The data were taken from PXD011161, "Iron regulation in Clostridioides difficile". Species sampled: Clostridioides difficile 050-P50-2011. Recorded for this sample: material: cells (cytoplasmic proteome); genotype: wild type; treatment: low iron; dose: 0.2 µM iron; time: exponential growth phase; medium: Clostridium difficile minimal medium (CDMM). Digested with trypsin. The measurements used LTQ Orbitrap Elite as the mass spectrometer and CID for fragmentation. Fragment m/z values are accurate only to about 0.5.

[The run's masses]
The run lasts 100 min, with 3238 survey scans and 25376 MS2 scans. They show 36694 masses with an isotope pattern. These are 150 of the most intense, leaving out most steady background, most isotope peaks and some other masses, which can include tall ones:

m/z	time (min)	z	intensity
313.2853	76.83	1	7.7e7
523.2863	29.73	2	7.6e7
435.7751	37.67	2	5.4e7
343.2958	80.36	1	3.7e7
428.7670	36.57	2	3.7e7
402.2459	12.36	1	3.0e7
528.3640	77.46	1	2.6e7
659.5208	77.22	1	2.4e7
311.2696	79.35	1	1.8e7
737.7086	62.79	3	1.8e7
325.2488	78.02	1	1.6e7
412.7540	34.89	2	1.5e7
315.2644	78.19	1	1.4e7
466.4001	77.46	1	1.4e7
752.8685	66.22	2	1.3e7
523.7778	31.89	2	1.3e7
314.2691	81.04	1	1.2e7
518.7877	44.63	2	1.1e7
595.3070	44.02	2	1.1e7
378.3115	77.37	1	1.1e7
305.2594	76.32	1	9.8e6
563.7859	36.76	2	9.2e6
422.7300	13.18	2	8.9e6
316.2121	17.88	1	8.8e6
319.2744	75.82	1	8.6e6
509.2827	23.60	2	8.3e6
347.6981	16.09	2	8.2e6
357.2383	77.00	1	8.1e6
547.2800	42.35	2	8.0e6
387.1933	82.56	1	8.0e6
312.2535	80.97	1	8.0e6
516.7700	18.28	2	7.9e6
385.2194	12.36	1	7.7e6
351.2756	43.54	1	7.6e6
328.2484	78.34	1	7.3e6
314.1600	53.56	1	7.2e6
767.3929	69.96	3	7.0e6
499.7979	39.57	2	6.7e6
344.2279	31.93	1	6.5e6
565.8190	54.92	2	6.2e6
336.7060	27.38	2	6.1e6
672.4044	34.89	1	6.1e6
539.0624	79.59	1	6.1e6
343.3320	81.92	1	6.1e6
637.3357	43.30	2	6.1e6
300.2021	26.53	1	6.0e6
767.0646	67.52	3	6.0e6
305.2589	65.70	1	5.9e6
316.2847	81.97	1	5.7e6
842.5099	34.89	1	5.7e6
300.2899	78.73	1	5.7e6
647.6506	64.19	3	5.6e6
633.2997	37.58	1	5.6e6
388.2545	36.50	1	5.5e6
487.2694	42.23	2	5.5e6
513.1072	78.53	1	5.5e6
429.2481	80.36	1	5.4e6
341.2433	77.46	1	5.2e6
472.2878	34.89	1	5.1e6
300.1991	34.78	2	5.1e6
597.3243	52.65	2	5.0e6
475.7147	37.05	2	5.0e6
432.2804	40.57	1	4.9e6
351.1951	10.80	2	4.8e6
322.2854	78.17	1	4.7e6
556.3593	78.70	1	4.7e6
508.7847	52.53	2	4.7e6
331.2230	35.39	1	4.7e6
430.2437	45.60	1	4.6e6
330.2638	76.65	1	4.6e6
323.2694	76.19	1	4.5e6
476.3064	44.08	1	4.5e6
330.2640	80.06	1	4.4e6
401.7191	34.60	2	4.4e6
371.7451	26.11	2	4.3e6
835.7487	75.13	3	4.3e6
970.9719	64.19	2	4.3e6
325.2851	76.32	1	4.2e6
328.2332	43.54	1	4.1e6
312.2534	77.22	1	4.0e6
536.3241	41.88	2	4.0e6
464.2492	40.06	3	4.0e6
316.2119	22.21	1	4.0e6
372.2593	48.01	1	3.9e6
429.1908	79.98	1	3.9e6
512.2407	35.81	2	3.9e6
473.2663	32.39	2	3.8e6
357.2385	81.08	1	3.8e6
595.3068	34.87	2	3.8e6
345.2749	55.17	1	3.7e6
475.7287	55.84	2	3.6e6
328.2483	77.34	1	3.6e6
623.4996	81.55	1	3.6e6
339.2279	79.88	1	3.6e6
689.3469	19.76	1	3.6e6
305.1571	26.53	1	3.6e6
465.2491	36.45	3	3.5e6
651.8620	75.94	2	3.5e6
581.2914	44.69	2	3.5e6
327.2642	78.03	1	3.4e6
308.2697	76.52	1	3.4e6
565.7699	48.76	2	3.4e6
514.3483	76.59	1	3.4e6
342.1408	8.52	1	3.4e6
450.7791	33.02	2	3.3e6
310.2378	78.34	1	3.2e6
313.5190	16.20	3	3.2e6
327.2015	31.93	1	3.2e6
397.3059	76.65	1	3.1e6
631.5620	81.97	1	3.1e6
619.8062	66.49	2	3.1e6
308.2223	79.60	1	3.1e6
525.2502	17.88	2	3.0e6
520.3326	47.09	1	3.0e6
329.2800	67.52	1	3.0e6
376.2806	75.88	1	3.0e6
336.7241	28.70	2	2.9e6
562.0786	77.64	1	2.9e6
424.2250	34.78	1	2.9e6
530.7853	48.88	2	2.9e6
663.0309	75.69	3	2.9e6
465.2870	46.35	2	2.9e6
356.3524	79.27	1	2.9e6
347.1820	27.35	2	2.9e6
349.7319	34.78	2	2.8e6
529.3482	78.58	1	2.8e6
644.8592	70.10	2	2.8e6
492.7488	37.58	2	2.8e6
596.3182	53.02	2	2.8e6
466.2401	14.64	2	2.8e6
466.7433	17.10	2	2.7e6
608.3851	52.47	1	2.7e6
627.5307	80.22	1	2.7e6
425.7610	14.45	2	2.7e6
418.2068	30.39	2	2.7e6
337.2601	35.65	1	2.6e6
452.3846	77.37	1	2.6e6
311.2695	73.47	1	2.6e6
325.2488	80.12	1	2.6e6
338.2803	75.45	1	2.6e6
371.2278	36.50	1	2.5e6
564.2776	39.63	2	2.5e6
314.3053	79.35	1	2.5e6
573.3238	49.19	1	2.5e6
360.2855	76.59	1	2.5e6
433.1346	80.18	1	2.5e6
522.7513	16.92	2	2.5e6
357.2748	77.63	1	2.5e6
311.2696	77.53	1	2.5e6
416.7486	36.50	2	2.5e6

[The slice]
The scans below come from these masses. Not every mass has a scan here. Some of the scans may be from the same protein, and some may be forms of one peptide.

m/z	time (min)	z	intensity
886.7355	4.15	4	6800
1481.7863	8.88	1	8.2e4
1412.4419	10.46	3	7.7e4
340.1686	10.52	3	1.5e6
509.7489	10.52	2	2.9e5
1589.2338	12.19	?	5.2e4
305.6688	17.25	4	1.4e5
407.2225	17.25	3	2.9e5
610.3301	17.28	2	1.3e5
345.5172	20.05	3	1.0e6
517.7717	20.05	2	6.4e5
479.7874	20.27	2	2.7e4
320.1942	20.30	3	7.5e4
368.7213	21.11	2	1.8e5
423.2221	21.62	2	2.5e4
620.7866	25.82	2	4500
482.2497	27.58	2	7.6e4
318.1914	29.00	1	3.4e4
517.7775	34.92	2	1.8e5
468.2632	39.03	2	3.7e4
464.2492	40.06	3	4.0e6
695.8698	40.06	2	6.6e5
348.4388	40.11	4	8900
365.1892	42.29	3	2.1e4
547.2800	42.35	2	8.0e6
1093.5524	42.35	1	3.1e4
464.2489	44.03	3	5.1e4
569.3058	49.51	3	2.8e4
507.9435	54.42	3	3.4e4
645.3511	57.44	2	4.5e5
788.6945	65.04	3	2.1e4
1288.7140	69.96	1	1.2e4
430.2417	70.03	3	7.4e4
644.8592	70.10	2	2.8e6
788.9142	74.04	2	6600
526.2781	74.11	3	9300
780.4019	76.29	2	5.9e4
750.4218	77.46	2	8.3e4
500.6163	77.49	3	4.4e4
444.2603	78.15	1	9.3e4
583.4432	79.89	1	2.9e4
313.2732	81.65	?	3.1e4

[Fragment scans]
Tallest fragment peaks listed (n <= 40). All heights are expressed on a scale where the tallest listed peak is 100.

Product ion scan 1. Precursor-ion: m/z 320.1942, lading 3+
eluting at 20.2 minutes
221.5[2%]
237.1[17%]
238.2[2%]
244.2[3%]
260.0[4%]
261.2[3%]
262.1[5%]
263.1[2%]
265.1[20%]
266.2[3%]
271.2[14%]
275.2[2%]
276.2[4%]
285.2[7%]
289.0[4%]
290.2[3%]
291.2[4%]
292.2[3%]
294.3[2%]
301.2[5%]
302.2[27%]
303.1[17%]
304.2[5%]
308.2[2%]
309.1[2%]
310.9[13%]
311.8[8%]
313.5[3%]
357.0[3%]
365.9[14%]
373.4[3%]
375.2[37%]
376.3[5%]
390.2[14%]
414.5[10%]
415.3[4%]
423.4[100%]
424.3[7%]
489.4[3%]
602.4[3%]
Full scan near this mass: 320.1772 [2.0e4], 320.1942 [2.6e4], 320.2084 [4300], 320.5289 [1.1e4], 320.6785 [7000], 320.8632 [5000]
Proposed peptide: IDKIVTNR
Probability correct: 0.99
Alternatives: none in contention
Source protein: Ferrous iron transport protein B (feoB1, Q18BZ8)
Identified fragments: 289.0 -> y2, 302.2 -> y5++, 365.9 -> y6++, 390.2 -> y3, 423.4 -> y7++

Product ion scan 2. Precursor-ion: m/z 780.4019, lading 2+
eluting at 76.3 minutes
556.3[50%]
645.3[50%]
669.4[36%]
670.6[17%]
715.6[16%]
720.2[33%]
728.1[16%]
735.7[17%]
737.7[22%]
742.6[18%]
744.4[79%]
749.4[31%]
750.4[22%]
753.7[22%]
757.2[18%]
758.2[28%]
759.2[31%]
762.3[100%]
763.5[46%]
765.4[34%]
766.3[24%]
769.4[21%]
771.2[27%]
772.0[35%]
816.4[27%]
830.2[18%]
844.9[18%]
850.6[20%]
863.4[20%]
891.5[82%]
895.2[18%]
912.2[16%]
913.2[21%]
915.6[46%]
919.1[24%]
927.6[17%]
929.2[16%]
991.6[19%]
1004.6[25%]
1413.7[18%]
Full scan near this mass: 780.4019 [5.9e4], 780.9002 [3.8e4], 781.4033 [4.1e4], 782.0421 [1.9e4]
Proposed peptide: [Gln->pyro-Glu]-QTDLDLFVEQAGLK
Probability correct: 0.90
Alternatives: none in contention
Source protein: Flagellar biosynthetic protein FliP (fliP, A0A031WBG8)
Identified fragments: 556.3 -> b5, 645.3 -> y6, 669.4 -> b6, 670.6 -> b6 isotope, 744.4 -> y7, 771.2 -> p-H2O++, 816.4 -> b7, 891.5 -> y8, 915.6 -> b8, 1004.6 -> y9, 1413.7 -> b13

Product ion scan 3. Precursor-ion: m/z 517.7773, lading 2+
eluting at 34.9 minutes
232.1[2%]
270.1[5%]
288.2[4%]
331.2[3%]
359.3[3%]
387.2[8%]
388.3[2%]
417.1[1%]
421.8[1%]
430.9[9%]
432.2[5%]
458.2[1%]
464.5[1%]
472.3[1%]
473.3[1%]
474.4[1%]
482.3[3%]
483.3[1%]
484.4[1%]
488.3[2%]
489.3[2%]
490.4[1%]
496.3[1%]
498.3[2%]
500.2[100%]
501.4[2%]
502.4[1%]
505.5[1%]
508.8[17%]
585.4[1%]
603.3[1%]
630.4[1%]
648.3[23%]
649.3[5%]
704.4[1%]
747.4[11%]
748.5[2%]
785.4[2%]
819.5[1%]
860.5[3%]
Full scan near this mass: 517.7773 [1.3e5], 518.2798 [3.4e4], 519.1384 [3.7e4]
Proposed peptide: SSLVESTVGR
Probability correct: 0.99
Alternatives: none in contention
Source protein: DNA-directed RNA polymerase subunit beta' (rpoC, Q18CF3)
Identified fragments: 232.1 -> y2, 270.1 -> b3-H2O, 288.2 -> b3, 331.2 -> y3, 359.3 -> a4, 387.2 -> b4, 388.3 -> b4 isotope, 430.9 -> y8++, 432.2 -> y4, 498.3 -> b5-H2O, 508.8 -> p-H2O++, 648.3 -> y6, 649.3 -> y6 isotope, 747.4 -> y7, 748.5 -> y7 isotope, 785.4 -> b8-H2O

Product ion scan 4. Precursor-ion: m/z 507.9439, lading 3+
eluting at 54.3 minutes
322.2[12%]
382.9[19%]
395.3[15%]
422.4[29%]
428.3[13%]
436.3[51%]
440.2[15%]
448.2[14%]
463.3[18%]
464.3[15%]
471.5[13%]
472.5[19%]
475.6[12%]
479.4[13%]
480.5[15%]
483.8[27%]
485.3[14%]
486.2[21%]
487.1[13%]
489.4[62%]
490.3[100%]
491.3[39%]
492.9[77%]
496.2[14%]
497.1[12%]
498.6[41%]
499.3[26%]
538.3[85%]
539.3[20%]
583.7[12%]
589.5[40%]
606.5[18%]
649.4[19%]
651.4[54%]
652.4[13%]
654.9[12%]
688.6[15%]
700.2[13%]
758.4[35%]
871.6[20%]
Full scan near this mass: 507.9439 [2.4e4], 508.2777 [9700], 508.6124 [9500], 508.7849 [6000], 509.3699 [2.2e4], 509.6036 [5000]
Proposed peptide: KLDASQDLLYEVK
Probability correct: 0.99
Alternatives: none in contention
Source protein: Magnesium transporter MgtE (BN1095_440094, A0A069AAB5)
Identified fragments: 322.2 -> b6++, 382.9 -> y6++, 428.3 -> b4, 436.3 -> b8++, 440.2 -> y7++, 483.8 -> b9-H2O++, 492.9 -> b9++, 538.3 -> y4, 539.3 -> y4 isotope, 583.7 -> y10++, 651.4 -> y5, 652.4 -> y5 isotope, 688.6 -> b12++ or y12-H2O++, 758.4 -> b7, 871.6 -> b8

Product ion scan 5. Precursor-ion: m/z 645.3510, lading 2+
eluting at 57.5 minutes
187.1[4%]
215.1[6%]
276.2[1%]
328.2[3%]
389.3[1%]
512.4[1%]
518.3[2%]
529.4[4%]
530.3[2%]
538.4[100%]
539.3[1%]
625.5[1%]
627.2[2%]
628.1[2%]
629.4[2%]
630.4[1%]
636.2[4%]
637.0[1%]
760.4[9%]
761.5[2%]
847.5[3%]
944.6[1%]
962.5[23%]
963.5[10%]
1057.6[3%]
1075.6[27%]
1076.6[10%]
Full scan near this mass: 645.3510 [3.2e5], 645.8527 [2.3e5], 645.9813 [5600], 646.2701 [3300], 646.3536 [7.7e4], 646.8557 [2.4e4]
Proposed peptide: TILN[Deamidated]SIEEITR
Probability correct: 0.99
Alternatives: none in contention
Source protein: Ferrous iron transport protein B (feoB1, Q18BZ8)
Identified fragments: 187.1 -> a2, 215.1 -> b2, 276.2 -> y2, 328.2 -> b3, 389.3 -> y3, 518.3 -> y4, 529.4 -> y9-H2O++, 530.3 -> b5, 538.4 -> y9++, 636.2 -> p-H2O++, 760.4 -> y6, 761.5 -> y6 isotope, 847.5 -> y7, 962.5 -> y8, 963.5 -> y8 isotope, 1057.6 -> y9-H2O, 1075.6 -> y9, 1076.6 -> y9 isotope

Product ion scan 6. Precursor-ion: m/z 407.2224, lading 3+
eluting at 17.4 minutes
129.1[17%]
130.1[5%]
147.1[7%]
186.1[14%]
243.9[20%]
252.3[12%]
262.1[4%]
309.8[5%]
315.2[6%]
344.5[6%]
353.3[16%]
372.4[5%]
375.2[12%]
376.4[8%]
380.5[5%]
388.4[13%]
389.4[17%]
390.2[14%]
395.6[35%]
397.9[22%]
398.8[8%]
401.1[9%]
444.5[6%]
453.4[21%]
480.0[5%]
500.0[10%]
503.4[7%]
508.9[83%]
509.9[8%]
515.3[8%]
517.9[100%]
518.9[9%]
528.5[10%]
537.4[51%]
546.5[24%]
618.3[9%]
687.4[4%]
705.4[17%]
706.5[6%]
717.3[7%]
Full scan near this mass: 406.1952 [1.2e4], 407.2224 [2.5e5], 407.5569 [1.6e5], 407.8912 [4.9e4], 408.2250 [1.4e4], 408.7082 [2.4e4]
Proposed peptide: GKETVSDKIDK
Probability correct: 0.99
Alternatives: none in contention
Source protein: Ferrous iron transport protein B (feoB1, Q18BZ8)
Identified fragments: 129.1 -> y1-H2O, 147.1 -> y1, 186.1 -> b2, 252.3 -> y4++, 262.1 -> y2, 309.8 -> y5++, 315.2 -> b3, 353.3 -> y6++, 375.2 -> y3, 388.4 -> y10+++, 453.4 -> y8++, 480.0 -> b9++, 503.4 -> y4, 508.9 -> y9-H2O++, 515.3 -> b5, 517.9 -> y9++, 537.4 -> b10++, 618.3 -> y5, 687.4 -> y6-H2O, 705.4 -> y6, 706.5 -> y6 isotope, 717.3 -> b7

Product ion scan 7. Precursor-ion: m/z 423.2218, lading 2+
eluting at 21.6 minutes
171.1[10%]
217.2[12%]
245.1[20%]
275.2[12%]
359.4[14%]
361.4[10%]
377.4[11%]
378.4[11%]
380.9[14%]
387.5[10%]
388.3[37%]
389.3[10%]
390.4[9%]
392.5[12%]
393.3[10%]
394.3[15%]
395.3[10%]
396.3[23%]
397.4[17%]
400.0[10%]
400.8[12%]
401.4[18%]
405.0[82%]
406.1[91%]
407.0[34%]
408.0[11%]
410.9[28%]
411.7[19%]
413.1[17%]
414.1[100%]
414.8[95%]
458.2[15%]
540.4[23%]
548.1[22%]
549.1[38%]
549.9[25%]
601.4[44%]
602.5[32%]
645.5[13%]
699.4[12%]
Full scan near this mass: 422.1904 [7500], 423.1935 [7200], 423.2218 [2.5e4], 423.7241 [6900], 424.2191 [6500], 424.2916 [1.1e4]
Proposed peptide: DENVIQK
Probability correct: 0.60
Alternatives: something else, 0.40
Source protein: Ferrous iron transport protein B (feoB1, Q18BZ8), if the peptide is right
Identified fragments: 217.2 -> a2, 245.1 -> b2, 275.2 -> y2, 388.3 -> y3, 389.3 -> y3 isotope, 414.1 -> p-H2O++, 458.2 -> b4, 601.4 -> y5, 699.4 -> b6

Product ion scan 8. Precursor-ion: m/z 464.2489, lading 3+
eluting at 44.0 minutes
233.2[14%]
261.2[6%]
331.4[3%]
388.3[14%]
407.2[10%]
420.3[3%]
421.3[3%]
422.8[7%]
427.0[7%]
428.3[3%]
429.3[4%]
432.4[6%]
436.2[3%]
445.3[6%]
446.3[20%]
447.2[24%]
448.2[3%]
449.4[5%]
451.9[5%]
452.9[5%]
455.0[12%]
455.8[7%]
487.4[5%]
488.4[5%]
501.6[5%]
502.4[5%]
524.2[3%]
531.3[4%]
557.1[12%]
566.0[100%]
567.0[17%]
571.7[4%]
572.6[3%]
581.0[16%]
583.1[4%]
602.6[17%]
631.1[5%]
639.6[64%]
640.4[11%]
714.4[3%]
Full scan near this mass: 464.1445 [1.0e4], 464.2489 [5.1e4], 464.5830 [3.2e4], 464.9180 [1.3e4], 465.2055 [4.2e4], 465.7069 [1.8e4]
Proposed peptide: LFERDENVIQK
Probability correct: 0.99
Alternatives: none in contention
Source protein: Ferrous iron transport protein B (feoB1, Q18BZ8)
Identified fragments: 233.2 -> a2, 261.2 -> b2, 331.4 -> b5++, 388.3 -> y3, 452.9 -> b7++, 487.4 -> y4, 502.4 -> b8++, 566.0 -> y9++, 639.6 -> y10++

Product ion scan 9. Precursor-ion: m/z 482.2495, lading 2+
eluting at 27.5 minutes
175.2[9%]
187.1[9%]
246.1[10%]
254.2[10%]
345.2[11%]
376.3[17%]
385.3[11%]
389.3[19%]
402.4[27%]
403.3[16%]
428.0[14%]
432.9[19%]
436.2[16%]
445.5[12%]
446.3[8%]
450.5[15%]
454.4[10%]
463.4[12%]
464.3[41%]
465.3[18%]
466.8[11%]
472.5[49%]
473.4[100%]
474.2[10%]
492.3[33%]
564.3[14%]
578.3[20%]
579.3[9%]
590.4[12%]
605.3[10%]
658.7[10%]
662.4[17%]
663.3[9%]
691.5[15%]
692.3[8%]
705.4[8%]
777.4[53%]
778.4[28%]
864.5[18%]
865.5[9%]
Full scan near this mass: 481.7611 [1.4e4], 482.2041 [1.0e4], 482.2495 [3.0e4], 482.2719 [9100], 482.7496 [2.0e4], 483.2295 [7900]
Proposed peptide: VSDGIM[Oxidation]VAR
Probability correct: 0.99
Alternatives: none in contention
Source protein: Pyruvate kinase (pyk, A0AB74R186)
Identified fragments: 175.2 -> y1, 187.1 -> b2, 246.1 -> y2, 345.2 -> y3, 389.3 -> y7++, 432.9 -> y8++, 473.4 -> p-H2O++, 492.3 -> y4, 605.3 -> y5, 662.4 -> y6, 663.3 -> y6 isotope, 777.4 -> y7, 778.4 -> y7 isotope, 864.5 -> y8, 865.5 -> y8 isotope

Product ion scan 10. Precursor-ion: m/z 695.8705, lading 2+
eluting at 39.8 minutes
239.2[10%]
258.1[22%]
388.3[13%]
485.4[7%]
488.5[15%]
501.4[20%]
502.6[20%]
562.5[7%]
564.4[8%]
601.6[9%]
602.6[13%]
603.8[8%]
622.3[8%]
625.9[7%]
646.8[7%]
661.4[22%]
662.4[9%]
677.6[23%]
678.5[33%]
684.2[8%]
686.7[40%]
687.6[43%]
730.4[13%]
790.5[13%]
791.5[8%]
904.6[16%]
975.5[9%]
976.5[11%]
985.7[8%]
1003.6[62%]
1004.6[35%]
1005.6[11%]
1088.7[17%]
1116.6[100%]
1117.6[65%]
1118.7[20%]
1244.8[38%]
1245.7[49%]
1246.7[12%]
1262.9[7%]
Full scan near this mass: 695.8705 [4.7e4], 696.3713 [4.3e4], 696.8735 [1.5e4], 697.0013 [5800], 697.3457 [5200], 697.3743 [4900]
Proposed peptide: LFERDENVIQK
Probability correct: 0.99
Alternatives: none in contention
Source protein: Ferrous iron transport protein B (feoB1, Q18BZ8)
Identified fragments: 258.1 -> y2-NH3, 388.3 -> y3, 501.4 -> y8++, 601.6 -> y5, 661.4 -> b5, 662.4 -> b5 isotope, 686.7 -> p-H2O++, 730.4 -> y6, 790.5 -> b6, 791.5 -> b6 isotope, 904.6 -> b7, 975.5 -> a8, 985.7 -> b8-H2O, 1003.6 -> b8, 1004.6 -> b8 isotope, 1088.7 -> a9, 1116.6 -> b9, 1117.6 -> b9 isotope, 1244.8 -> b10

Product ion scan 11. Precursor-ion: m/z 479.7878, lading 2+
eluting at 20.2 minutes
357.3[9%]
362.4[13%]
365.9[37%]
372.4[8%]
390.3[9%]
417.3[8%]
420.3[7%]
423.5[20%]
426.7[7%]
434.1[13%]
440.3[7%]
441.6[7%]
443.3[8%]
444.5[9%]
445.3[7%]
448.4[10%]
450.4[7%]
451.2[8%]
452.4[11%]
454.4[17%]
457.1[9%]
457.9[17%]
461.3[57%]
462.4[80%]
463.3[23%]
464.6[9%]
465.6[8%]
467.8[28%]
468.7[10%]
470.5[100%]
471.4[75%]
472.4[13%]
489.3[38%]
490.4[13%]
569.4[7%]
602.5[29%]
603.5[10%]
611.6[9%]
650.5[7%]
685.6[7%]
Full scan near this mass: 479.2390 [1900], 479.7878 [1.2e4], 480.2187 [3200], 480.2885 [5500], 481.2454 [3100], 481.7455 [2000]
The same neutral mass as scan 1, at another charge and at about the same time. Shared peaks include scan 1's y3, y6++ and y7++.
Proposed peptide: IDKIVTNR
Probability correct: 0.98
Alternatives: none in contention
Source protein: Ferrous iron transport protein B (feoB1, Q18BZ8)
Identified fragments: 357.3 -> b3, 365.9 -> y6++, 390.3 -> y3, 423.5 -> y7++, 452.4 -> b4-H2O, 489.3 -> y4, 490.4 -> y4 isotope, 569.4 -> b5, 602.5 -> y5, 603.5 -> y5 isotope

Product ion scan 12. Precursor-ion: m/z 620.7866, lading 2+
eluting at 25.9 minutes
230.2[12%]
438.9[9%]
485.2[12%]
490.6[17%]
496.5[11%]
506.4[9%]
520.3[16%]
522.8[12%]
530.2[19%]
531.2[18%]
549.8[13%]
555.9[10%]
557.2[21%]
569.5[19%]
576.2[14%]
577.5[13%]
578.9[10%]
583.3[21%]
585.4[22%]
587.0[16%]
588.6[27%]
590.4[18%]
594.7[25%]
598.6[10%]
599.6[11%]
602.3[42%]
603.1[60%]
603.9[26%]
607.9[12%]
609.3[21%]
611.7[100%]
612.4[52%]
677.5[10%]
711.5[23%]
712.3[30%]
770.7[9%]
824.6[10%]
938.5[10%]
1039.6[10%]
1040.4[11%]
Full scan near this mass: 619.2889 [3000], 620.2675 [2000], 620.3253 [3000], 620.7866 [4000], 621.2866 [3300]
Proposed peptide: SNTNLQAM[Oxidation]MSK
Probability correct: 0.55
Alternatives: SNTNLQAMM[Oxidation]SK, 0.45
Too few site-determining ions to place the modification firmly.
Source protein: NfeD family protein (BN1095_630003, A0A031WG05)
Identified fragments (best match): 520.3 -> y9++, 530.2 -> b5, 577.5 -> y10++, 583.3 -> y5, 611.7 -> p-H2O++, 711.5 -> y6 or b7-H2O, 712.3 -> b7-NH3, 824.6 -> y7, 938.5 -> y8, 1039.6 -> y9

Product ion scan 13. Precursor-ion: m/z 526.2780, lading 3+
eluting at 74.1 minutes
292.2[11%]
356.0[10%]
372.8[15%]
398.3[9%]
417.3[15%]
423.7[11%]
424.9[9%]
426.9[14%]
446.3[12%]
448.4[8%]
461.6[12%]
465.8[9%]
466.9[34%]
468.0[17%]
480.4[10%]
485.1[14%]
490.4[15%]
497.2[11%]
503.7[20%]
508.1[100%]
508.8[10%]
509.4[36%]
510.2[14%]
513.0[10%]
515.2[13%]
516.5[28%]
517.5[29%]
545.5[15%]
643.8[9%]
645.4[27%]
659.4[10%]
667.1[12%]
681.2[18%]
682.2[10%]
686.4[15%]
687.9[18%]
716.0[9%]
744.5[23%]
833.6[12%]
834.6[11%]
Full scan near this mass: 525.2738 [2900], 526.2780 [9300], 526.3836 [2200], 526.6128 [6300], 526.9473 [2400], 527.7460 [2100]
Against scan 2, this peptide measures about 17.02 Da heavier. The peaks in common include scan 2's y6 and y7. Moved by the same mass: scan 2's b6 to 686.4, b7 to 833.6.
Proposed peptide: QTDLDLFVEQAGLK
Probability correct: 0.90
Alternatives: none in contention
Source protein: Flagellar biosynthetic protein FliP (fliP, A0A031WBG8)
Identified fragments: 372.8 -> y7++, 417.3 -> b7++, 446.3 -> y8++, 466.9 -> b8++, 516.5 -> y5, 645.4 -> y6, 659.4 -> b12++, 686.4 -> b6, 716.0 -> b13++ or y13-H2O++, 744.5 -> y7, 833.6 -> b7

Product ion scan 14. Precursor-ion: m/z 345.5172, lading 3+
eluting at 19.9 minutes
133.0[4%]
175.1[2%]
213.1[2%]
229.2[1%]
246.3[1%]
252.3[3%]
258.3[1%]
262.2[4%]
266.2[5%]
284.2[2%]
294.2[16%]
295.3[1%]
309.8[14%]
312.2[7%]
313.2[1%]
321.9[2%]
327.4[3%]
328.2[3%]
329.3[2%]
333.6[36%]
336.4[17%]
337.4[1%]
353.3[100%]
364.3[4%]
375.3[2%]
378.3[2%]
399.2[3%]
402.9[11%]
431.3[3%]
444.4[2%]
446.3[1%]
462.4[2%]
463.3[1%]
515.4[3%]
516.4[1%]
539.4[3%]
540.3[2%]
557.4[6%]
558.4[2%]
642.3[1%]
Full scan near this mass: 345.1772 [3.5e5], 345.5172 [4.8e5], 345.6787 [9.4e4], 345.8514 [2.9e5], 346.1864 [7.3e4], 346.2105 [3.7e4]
Compared with scan 6, this peptide measures about 185.12 Da lighter. The peaks in common include scan 6's y2, y4++, y5++ and y6++.
Proposed peptide: ETVSDKIDK
Probability correct: 0.99
Alternatives: none in contention
Source protein: Ferrous iron transport protein B (feoB1, Q18BZ8)
Identified fragments: 252.3 -> y4++, 262.2 -> y2, 309.8 -> y5++, 312.2 -> b3-H2O, 353.3 -> y6++, 399.2 -> b4-H2O, 402.9 -> y7++

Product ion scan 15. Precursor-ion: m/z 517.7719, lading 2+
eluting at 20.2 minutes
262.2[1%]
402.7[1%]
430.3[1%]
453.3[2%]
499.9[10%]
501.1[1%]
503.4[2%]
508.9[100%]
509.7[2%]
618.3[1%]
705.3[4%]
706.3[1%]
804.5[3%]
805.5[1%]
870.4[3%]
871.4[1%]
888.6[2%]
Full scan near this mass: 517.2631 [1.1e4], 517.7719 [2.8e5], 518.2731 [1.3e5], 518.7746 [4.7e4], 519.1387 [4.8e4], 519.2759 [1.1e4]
Relative to scan 6, the neutral mass is about 185.12 Da lighter. Recurring here: scan 6's y2, y4, y6 and y8++.
Proposed peptide: ETVSDKIDK
Probability correct: 0.99
Alternatives: none in contention
Source protein: Ferrous iron transport protein B (feoB1, Q18BZ8)
Identified fragments: 262.2 -> y2, 453.3 -> y8++, 503.4 -> y4, 508.9 -> p-H2O++, 705.3 -> y6, 706.3 -> y6 isotope, 804.5 -> y7, 805.5 -> y7 isotope, 870.4 -> b8-H2O

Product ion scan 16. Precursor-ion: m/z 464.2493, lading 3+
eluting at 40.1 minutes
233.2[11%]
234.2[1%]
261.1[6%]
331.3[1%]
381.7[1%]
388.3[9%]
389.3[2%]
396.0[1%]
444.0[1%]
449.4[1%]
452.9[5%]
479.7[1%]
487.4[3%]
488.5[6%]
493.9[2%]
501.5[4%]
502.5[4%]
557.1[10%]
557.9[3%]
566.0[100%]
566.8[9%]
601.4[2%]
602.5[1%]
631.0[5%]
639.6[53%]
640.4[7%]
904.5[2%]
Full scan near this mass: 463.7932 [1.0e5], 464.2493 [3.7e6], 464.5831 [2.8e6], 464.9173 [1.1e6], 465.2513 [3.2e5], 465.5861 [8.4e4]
Same neutral mass as scan 10, in a different charge state and at about the same time. Recurring here: that scan's b7, y3, y5 and y8++.
Proposed peptide: LFERDENVIQK
Probability correct: 0.99
Alternatives: none in contention
Source protein: Ferrous iron transport protein B (feoB1, Q18BZ8)
Identified fragments: 233.2 -> a2, 261.1 -> b2, 388.3 -> y3, 389.3 -> y3 isotope, 452.9 -> b7++, 487.4 -> y4, 501.5 -> y8++, 557.1 -> y9-H2O++ or y9-NH3++, 566.0 -> y9++, 601.4 -> y5, 639.6 -> y10++, 904.5 -> b7

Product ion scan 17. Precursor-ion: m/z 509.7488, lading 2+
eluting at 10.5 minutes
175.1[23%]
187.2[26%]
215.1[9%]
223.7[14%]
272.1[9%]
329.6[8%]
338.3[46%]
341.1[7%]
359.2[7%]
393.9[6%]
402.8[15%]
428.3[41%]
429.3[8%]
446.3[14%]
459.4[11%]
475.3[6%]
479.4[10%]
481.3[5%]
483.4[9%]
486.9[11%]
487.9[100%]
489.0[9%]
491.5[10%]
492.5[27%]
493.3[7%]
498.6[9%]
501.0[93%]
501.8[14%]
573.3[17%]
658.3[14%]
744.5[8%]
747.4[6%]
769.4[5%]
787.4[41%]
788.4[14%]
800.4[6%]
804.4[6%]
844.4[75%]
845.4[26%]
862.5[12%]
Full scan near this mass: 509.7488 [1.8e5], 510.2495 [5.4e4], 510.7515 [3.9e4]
Proposed peptide: TIENDRDR
Probability correct: 0.99
Alternatives: none in contention
Source protein: Ferrous iron transport protein B (feoB1, Q18BZ8)
Identified fragments: 175.1 -> y1, 187.2 -> a2, 215.1 -> b2, 272.1 -> y2-H2O or y4-H2O++, 338.3 -> y5++, 393.9 -> y6-H2O++, 402.8 -> y6++, 428.3 -> y3-H2O, 429.3 -> y3-H2O isotope, 446.3 -> y3, 459.4 -> y7++, 501.0 -> p-H2O++, 573.3 -> b5, 658.3 -> y5-NH3, 787.4 -> y6-NH3, 788.4 -> y6-NH3 isotope, 804.4 -> y6, 844.4 -> b7, 845.4 -> b7 isotope

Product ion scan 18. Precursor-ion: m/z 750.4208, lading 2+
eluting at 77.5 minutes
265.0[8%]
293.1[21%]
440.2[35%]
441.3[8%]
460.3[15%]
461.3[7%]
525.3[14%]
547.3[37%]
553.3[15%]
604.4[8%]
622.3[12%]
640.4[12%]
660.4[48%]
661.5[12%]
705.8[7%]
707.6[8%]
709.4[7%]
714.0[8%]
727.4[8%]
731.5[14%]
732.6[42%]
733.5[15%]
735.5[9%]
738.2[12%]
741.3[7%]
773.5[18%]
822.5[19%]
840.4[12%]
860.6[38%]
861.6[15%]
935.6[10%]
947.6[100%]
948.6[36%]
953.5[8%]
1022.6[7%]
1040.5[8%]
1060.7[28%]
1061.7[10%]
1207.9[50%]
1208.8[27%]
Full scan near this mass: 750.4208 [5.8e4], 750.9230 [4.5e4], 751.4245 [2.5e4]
Proposed peptide: YEFISSIISSIIK
Probability correct: 0.99
Alternatives: none in contention
Source protein: Ferrous iron transport protein B (feoB1, Q18BZ8)
Identified fragments: 265.0 -> a2, 293.1 -> b2, 440.2 -> b3, 441.3 -> b3 isotope, 460.3 -> y4, 525.3 -> a4, 547.3 -> y5, 553.3 -> b4, 604.4 -> y11++, 622.3 -> b5-H2O, 640.4 -> b5, 660.4 -> y6, 661.5 -> y6 isotope, 709.4 -> b6-H2O, 727.4 -> b6, 741.3 -> p-H2O++, 773.5 -> y7, 822.5 -> b7-H2O, 840.4 -> b7, 860.6 -> y8, 861.6 -> y8 isotope, 947.6 -> y9, 948.6 -> y9 isotope, 953.5 -> b8, 1022.6 -> b9-H2O, 1040.5 -> b9, 1060.7 -> y10, 1061.7 -> y10 isotope, 1207.9 -> y11, 1208.8 -> y11 isotope

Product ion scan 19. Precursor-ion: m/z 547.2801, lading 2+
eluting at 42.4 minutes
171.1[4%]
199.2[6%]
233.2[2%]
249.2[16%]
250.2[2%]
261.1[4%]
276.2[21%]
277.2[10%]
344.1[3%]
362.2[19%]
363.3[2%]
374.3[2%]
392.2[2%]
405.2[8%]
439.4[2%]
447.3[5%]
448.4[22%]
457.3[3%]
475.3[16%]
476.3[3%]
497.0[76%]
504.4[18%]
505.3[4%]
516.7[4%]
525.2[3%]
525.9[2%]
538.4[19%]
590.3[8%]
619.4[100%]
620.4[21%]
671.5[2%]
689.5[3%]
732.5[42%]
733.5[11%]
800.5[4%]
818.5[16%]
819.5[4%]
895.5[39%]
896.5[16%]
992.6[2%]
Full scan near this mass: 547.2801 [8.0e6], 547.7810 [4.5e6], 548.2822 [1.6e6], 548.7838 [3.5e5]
Proposed peptide: TPYIDVETR
Probability correct: 0.99
Alternatives: none in contention
Source protein: Ferrous iron transport protein B (feoB1, Q18BZ8)
Identified fragments: 171.1 -> a2, 199.2 -> b2, 276.2 -> y2, 344.1 -> b3-H2O, 362.2 -> b3, 363.3 -> b3 isotope, 405.2 -> y3, 447.3 -> a4, 448.4 -> y7++, 457.3 -> b4-H2O, 475.3 -> b4, 476.3 -> b4 isotope, 497.0 -> y8++, 504.4 -> y4, 505.3 -> y4 isotope, 538.4 -> p-H2O++, 590.3 -> b5, 619.4 -> y5, 620.4 -> y5 isotope, 671.5 -> b6-H2O, 689.5 -> b6, 732.5 -> y6, 733.5 -> y6 isotope, 800.5 -> b7-H2O, 818.5 -> b7, 819.5 -> b7 isotope, 895.5 -> y7, 896.5 -> y7 isotope, 992.6 -> y8

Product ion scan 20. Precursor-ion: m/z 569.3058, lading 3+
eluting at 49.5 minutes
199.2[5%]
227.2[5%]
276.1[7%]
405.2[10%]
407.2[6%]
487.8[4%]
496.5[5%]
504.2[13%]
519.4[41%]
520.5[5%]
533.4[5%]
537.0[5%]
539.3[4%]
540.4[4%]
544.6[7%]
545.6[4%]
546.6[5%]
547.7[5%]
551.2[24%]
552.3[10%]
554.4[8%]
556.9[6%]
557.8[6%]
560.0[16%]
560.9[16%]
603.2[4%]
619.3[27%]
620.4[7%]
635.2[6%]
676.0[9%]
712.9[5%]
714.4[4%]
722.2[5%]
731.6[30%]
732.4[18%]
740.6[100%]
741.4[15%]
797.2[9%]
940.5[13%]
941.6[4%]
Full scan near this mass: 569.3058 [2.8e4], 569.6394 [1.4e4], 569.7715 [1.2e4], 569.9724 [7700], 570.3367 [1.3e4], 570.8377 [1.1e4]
Relative to scan 19, this peptide measures about 612.35 Da heavier. The peaks in common include scan 19's y2, y3, y4, y5 and y6.
Proposed peptide: IIEEKTPYIDVETR
Probability correct: 0.99
Alternatives: none in contention
Source protein: Ferrous iron transport protein B (feoB1, Q18BZ8)
Identified fragments: 199.2 -> a2, 227.2 -> b2, 276.1 -> y2, 405.2 -> y3, 504.2 -> y4, 619.3 -> y5, 620.4 -> y5 isotope, 676.0 -> y11++, 731.6 -> y12-H2O++, 732.4 -> y6, 740.6 -> y12++, 797.2 -> y13++

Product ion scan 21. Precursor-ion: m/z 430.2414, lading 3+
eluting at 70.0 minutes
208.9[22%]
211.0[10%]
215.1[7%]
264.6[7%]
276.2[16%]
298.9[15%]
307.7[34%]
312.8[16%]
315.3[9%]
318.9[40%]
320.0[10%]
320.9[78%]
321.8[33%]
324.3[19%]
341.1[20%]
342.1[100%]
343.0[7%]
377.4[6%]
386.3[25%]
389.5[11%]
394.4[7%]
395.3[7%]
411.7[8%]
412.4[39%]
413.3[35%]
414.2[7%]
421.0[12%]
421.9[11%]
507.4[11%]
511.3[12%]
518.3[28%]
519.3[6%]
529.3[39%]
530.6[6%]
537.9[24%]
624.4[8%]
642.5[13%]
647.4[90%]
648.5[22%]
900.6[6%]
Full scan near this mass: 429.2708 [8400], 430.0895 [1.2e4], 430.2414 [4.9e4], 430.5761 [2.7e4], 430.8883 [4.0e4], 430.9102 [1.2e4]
Compared with scan 5, the neutral mass is about 0.99 Da lighter. Shared peaks include scan 5's b2, y2, y3, y4 and y9++.
Proposed peptide: TILNSIEEITR
Probability correct: 0.99
Alternatives: none in contention
Source protein: Ferrous iron transport protein B (feoB1, Q18BZ8)
Identified fragments: 215.1 -> b2, 276.2 -> y2, 312.8 -> b6-H2O++, 315.3 -> y5-H2O++, 324.3 -> y5++, 377.4 -> b7-H2O++, 386.3 -> b7++, 389.5 -> y3, 507.4 -> b9++, 518.3 -> y4, 519.3 -> y4 isotope, 529.3 -> b5, 537.9 -> y9++, 624.4 -> b6-H2O, 642.5 -> b6, 647.4 -> y5, 648.5 -> y5 isotope, 900.6 -> b8

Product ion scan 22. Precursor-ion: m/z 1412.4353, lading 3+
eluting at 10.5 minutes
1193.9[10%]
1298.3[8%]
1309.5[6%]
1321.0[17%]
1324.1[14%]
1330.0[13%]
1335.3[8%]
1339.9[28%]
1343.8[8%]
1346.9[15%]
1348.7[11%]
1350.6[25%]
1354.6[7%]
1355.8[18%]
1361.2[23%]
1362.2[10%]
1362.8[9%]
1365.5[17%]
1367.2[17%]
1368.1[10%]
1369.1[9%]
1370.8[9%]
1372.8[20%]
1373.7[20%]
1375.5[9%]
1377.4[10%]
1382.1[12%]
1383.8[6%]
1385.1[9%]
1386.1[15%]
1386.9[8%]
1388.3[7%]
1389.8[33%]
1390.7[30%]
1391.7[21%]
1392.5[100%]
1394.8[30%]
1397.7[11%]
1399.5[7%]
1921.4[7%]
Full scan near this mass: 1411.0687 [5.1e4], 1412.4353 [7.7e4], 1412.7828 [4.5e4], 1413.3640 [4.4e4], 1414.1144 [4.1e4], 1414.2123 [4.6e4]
Proposed peptide: not identified

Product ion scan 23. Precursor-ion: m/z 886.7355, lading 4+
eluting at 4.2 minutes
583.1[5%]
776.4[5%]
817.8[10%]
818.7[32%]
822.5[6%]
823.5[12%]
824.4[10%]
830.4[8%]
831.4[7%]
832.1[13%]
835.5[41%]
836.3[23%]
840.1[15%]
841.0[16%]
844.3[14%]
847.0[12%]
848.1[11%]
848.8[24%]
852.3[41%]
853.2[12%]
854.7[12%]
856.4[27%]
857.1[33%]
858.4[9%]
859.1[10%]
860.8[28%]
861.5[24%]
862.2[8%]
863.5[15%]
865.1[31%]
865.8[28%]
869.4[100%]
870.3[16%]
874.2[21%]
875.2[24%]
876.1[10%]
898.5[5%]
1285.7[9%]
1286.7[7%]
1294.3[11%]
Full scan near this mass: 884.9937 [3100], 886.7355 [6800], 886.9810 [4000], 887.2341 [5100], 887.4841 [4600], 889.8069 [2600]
Proposed peptide: no confident match

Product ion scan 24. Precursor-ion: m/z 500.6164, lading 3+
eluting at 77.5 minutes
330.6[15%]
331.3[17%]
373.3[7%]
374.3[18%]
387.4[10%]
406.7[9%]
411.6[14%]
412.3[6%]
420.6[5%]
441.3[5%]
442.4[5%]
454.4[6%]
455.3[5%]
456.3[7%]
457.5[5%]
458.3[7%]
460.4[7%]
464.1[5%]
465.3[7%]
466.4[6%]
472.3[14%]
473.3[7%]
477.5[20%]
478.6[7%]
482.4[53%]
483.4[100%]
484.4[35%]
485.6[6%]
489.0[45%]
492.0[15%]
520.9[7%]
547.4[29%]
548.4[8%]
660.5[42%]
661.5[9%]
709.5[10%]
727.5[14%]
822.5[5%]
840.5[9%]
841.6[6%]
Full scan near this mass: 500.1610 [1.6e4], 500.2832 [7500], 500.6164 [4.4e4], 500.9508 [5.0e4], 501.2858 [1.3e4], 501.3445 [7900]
Same neutral mass as scan 18, at another charge and at about the same time. Recurring here: that scan's b6, b7, y4, y5 and y6.
Proposed peptide: YEFISSIISSIIK
Probability correct: 0.90
Alternatives: none in contention
Source protein: Ferrous iron transport protein B (feoB1, Q18BZ8)
Identified fragments: 330.6 -> y6++, 373.3 -> y3, 387.4 -> y7++, 442.4 -> y4-H2O, 460.4 -> y4, 477.5 -> b8++, 520.9 -> b9++, 547.4 -> y5, 548.4 -> y5 isotope, 660.5 -> y6, 661.5 -> y6 isotope, 727.5 -> b6, 822.5 -> b7-H2O, 840.5 -> b7, 841.6 -> b7 isotope

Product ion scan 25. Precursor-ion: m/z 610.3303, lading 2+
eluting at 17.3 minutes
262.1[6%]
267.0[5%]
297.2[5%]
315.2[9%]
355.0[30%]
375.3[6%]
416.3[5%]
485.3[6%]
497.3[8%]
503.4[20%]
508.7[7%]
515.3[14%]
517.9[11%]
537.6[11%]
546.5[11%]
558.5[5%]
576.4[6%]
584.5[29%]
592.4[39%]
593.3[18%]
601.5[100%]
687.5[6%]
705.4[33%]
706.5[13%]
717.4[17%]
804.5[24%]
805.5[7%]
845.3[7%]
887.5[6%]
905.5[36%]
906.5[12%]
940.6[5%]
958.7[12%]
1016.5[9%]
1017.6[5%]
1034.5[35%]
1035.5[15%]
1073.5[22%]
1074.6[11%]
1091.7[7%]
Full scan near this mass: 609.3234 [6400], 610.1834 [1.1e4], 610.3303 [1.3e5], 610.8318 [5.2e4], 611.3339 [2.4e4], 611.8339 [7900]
The same neutral mass as scan 6, in a different charge state and at about the same time. Shared peaks include scan 6's b5, b7, b10++, y2, y3, y4, y6 and y9++.
Proposed peptide: GKETVSDKIDK
Probability correct: 0.99
Alternatives: none in contention
Source protein: Ferrous iron transport protein B (feoB1, Q18BZ8)
Identified fragments: 262.1 -> y2, 297.2 -> b3-H2O, 315.2 -> b3, 375.3 -> y3, 416.3 -> b4, 485.3 -> y4-H2O, 497.3 -> b5-H2O, 503.4 -> y4, 508.7 -> y9-H2O++, 515.3 -> b5, 517.9 -> y9++, 537.6 -> b10++, 601.5 -> p-H2O++, 687.5 -> y6-H2O, 705.4 -> y6, 706.5 -> y6 isotope, 717.4 -> b7, 804.5 -> y7, 805.5 -> y7 isotope, 845.3 -> b8, 887.5 -> y8-H2O, 905.5 -> y8, 906.5 -> y8 isotope, 940.6 -> b9-H2O, 958.7 -> b9, 1016.5 -> y9-H2O, 1034.5 -> y9, 1035.5 -> y9 isotope, 1073.5 -> b10, 1074.6 -> b10 isotope

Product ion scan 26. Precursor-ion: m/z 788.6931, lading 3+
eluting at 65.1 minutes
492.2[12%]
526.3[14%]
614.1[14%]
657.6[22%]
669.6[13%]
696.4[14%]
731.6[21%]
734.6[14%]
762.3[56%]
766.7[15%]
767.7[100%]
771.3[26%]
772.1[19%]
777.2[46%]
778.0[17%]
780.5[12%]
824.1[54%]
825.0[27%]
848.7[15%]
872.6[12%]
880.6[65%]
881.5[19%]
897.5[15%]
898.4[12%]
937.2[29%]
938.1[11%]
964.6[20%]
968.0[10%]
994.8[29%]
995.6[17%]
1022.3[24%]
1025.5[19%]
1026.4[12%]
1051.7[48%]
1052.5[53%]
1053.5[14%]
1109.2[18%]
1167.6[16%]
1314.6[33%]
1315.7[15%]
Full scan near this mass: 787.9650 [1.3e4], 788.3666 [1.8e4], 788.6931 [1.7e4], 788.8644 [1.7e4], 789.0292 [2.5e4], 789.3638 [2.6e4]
Proposed peptide: M[Oxidation]DNDLINAAHDLGANNM[Oxidation]TVFR
Probability correct: 0.99
Alternatives: none in contention
Source protein: ABC transporter spermidine/putrescine permease (potB, A0AAX3H132)
Identified fragments: 492.2 -> b4, 614.1 -> b11++, 731.6 -> y13++, 734.6 -> b14++, 824.1 -> y15++, 848.7 -> b16++, 880.6 -> y16++, 897.5 -> y7, 937.2 -> y17++, 994.8 -> y18++, 1022.3 -> b19++, 1025.5 -> y9, 1026.4 -> y9 isotope, 1051.7 -> y19++, 1109.2 -> y20++

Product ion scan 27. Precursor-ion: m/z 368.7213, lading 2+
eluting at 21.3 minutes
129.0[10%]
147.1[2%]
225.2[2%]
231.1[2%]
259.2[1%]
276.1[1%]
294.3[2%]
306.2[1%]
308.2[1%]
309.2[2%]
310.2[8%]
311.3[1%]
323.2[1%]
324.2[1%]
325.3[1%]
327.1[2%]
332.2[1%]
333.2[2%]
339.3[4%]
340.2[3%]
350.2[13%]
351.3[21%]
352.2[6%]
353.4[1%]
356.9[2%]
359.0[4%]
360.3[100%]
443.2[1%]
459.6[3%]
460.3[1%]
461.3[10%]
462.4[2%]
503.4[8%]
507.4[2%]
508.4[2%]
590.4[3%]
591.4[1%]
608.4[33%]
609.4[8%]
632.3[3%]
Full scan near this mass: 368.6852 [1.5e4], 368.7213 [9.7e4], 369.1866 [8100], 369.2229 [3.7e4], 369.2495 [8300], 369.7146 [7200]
Proposed peptide: KFGLSGK
Probability correct: 0.90
Alternatives: none in contention
Source protein: Ferrous iron transport protein B (feoB1, Q18BZ8)
Identified fragments: 129.0 -> y1-H2O, 461.3 -> y5, 462.4 -> y5 isotope, 608.4 -> y6, 609.4 -> y6 isotope

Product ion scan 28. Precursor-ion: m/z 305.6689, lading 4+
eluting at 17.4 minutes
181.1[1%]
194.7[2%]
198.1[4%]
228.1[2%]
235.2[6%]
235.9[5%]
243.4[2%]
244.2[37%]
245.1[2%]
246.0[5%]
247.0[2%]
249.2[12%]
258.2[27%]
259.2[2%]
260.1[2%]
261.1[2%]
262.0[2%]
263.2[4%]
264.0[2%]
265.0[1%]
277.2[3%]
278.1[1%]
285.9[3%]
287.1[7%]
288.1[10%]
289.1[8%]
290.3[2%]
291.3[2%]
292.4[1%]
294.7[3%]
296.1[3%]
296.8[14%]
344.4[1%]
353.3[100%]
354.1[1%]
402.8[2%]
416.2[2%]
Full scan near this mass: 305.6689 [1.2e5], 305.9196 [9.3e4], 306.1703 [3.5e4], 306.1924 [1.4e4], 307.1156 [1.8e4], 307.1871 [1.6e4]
Compared with scan 14, the neutral mass is about 185.12 Da heavier. Shared peaks include scan 14's y2, y6++ and y7++.
Proposed peptide: GKETVSDKIDK
Probability correct: 0.80
Alternatives: something else, 0.20
Source protein: Ferrous iron transport protein B (feoB1, Q18BZ8), if the peptide is right
Identified fragments: 244.2 -> y2-H2O, 249.2 -> b5-H2O++, 258.2 -> b5++, 262.0 -> y2, 353.3 -> y6++, 402.8 -> y7++

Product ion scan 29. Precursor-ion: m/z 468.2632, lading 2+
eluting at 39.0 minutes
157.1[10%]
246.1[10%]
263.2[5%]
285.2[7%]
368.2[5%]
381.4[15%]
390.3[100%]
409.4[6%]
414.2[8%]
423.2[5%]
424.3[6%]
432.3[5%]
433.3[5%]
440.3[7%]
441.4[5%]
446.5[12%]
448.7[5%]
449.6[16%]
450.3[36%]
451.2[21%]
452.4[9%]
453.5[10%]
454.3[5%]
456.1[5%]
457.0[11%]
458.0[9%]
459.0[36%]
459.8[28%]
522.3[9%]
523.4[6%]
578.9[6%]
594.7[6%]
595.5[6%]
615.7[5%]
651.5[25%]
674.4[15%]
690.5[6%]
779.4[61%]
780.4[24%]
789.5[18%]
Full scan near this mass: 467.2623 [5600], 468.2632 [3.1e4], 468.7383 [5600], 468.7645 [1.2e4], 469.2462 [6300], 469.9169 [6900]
Proposed peptide: GVQEYIVK
Probability correct: 0.98
Alternatives: none in contention
Source protein: DNA-directed RNA polymerase subunit beta' (rpoC, Q18CF3)
Identified fragments: 157.1 -> b2, 246.1 -> y2, 285.2 -> b3, 381.4 -> y6-H2O++, 390.3 -> y6++, 414.2 -> b4, 459.0 -> p-H2O++, 522.3 -> y4, 651.5 -> y5, 690.5 -> b6, 779.4 -> y6, 780.4 -> y6 isotope, 789.5 -> b7

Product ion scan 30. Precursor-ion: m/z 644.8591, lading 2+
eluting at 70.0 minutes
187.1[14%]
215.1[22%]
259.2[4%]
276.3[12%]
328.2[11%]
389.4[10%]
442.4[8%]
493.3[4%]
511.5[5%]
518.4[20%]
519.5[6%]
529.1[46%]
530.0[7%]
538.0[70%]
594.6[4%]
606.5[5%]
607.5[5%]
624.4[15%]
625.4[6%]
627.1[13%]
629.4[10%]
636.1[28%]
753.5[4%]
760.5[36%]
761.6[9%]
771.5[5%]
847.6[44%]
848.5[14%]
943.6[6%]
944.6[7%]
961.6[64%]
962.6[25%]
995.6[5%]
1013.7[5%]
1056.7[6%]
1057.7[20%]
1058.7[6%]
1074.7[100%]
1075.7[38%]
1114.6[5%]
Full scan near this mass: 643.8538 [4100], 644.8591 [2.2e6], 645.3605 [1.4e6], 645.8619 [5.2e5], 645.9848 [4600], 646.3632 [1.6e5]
The same neutral mass as scan 21, at another charge and at about the same time. Shared peaks include scan 21's b2, y2, y3, y4 and y9++.
Proposed peptide: TILNSIEEITR
Probability correct: 0.99
Alternatives: none in contention
Source protein: Ferrous iron transport protein B (feoB1, Q18BZ8)
Identified fragments: 187.1 -> a2, 215.1 -> b2, 259.2 -> y2-NH3, 276.3 -> y2, 328.2 -> b3, 389.4 -> y3, 442.4 -> b4, 511.5 -> b5-H2O, 518.4 -> y4, 519.5 -> y4 isotope, 538.0 -> y9++, 594.6 -> y10++, 624.4 -> b6-H2O, 629.4 -> y5-H2O, 636.1 -> p-H2O++, 753.5 -> b7-H2O, 760.5 -> y6, 761.6 -> y6 isotope, 771.5 -> b7, 847.6 -> y7, 848.5 -> y7 isotope, 943.6 -> y8-H2O, 944.6 -> y8-NH3, 961.6 -> y8, 962.6 -> y8 isotope, 995.6 -> b9-H2O, 1013.7 -> b9, 1056.7 -> y9-H2O, 1057.7 -> y9-NH3, 1058.7 -> y9-NH3 isotope, 1074.7 -> y9, 1075.7 -> y9 isotope, 1114.6 -> b10

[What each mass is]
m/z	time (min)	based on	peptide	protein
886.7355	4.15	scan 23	unknown	-
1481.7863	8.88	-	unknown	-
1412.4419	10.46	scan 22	unknown	-
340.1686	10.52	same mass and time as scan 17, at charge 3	TIENDRDR	feoB1
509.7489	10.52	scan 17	TIENDRDR	feoB1
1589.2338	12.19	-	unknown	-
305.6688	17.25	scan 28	GKETVSDKIDK (uncertain)	feoB1, if the peptide is right
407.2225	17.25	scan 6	GKETVSDKIDK	feoB1
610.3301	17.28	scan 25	GKETVSDKIDK	feoB1
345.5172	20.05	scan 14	ETVSDKIDK	feoB1
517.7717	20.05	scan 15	ETVSDKIDK	feoB1
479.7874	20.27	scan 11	IDKIVTNR	feoB1
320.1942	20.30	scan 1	IDKIVTNR	feoB1
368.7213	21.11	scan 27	KFGLSGK	feoB1
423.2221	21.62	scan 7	DENVIQK (uncertain)	feoB1, if the peptide is right
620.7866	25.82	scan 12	SNTNLQAM[Oxidation]MSK (site uncertain)	NfeD family protein (A0A031WG05)
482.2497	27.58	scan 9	VSDGIM[Oxidation]VAR	pyk
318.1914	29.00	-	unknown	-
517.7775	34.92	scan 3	SSLVESTVGR	rpoC
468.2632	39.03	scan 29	GVQEYIVK	rpoC
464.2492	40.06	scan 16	LFERDENVIQK	feoB1
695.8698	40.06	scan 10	LFERDENVIQK	feoB1
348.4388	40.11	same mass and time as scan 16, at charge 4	LFERDENVIQK	feoB1
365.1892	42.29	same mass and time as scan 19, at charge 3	TPYIDVETR	feoB1
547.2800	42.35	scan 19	TPYIDVETR	feoB1
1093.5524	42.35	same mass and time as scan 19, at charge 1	TPYIDVETR	feoB1
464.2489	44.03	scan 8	LFERDENVIQK	feoB1
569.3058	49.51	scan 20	IIEEKTPYIDVETR	feoB1
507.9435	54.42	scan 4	KLDASQDLLYEVK	Magnesium transporter MgtE (A0A069AAB5)
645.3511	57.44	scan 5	TILN[Deamidated]SIEEITR	feoB1
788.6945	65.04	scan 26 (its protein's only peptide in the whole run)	M[Oxidation]DNDLINAAHDLGANNM[Oxidation]TVFR	potB (rests on one peptide)
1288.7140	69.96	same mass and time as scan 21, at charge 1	TILNSIEEITR	feoB1
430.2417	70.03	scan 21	TILNSIEEITR	feoB1
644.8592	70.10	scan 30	TILNSIEEITR	feoB1
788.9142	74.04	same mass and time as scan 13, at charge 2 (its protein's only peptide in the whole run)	QTDLDLFVEQAGLK	fliP (rests on one peptide)
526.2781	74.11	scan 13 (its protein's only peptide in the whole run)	QTDLDLFVEQAGLK	fliP (rests on one peptide)
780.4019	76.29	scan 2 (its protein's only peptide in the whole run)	[Gln->pyro-Glu]-QTDLDLFVEQAGLK	fliP (rests on one peptide)
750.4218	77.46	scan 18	YEFISSIISSIIK	feoB1
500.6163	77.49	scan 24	YEFISSIISSIIK	feoB1
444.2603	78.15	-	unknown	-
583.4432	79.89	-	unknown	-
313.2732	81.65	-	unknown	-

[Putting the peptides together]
- Scans 1, 5, 6, 8, 10, 11, 14, 15, 16, 17, 18, 19, 20, 21, 24, 25, 27 and 30: 10 peptides of Ferrous iron transport protein B (feoB1, Q18BZ8). These scans cover residues 187-200, 206-216, 222-232, 251-263, 268-283, 390-396 and 417-424 of its 718 residues. Scans 7 and 28 may belong here too.
- Scans 3 and 29: 2 peptides of DNA-directed RNA polymerase subunit beta' (rpoC, Q18CF3). These scans cover residues 549-558 and 1013-1020 of its 1161 residues.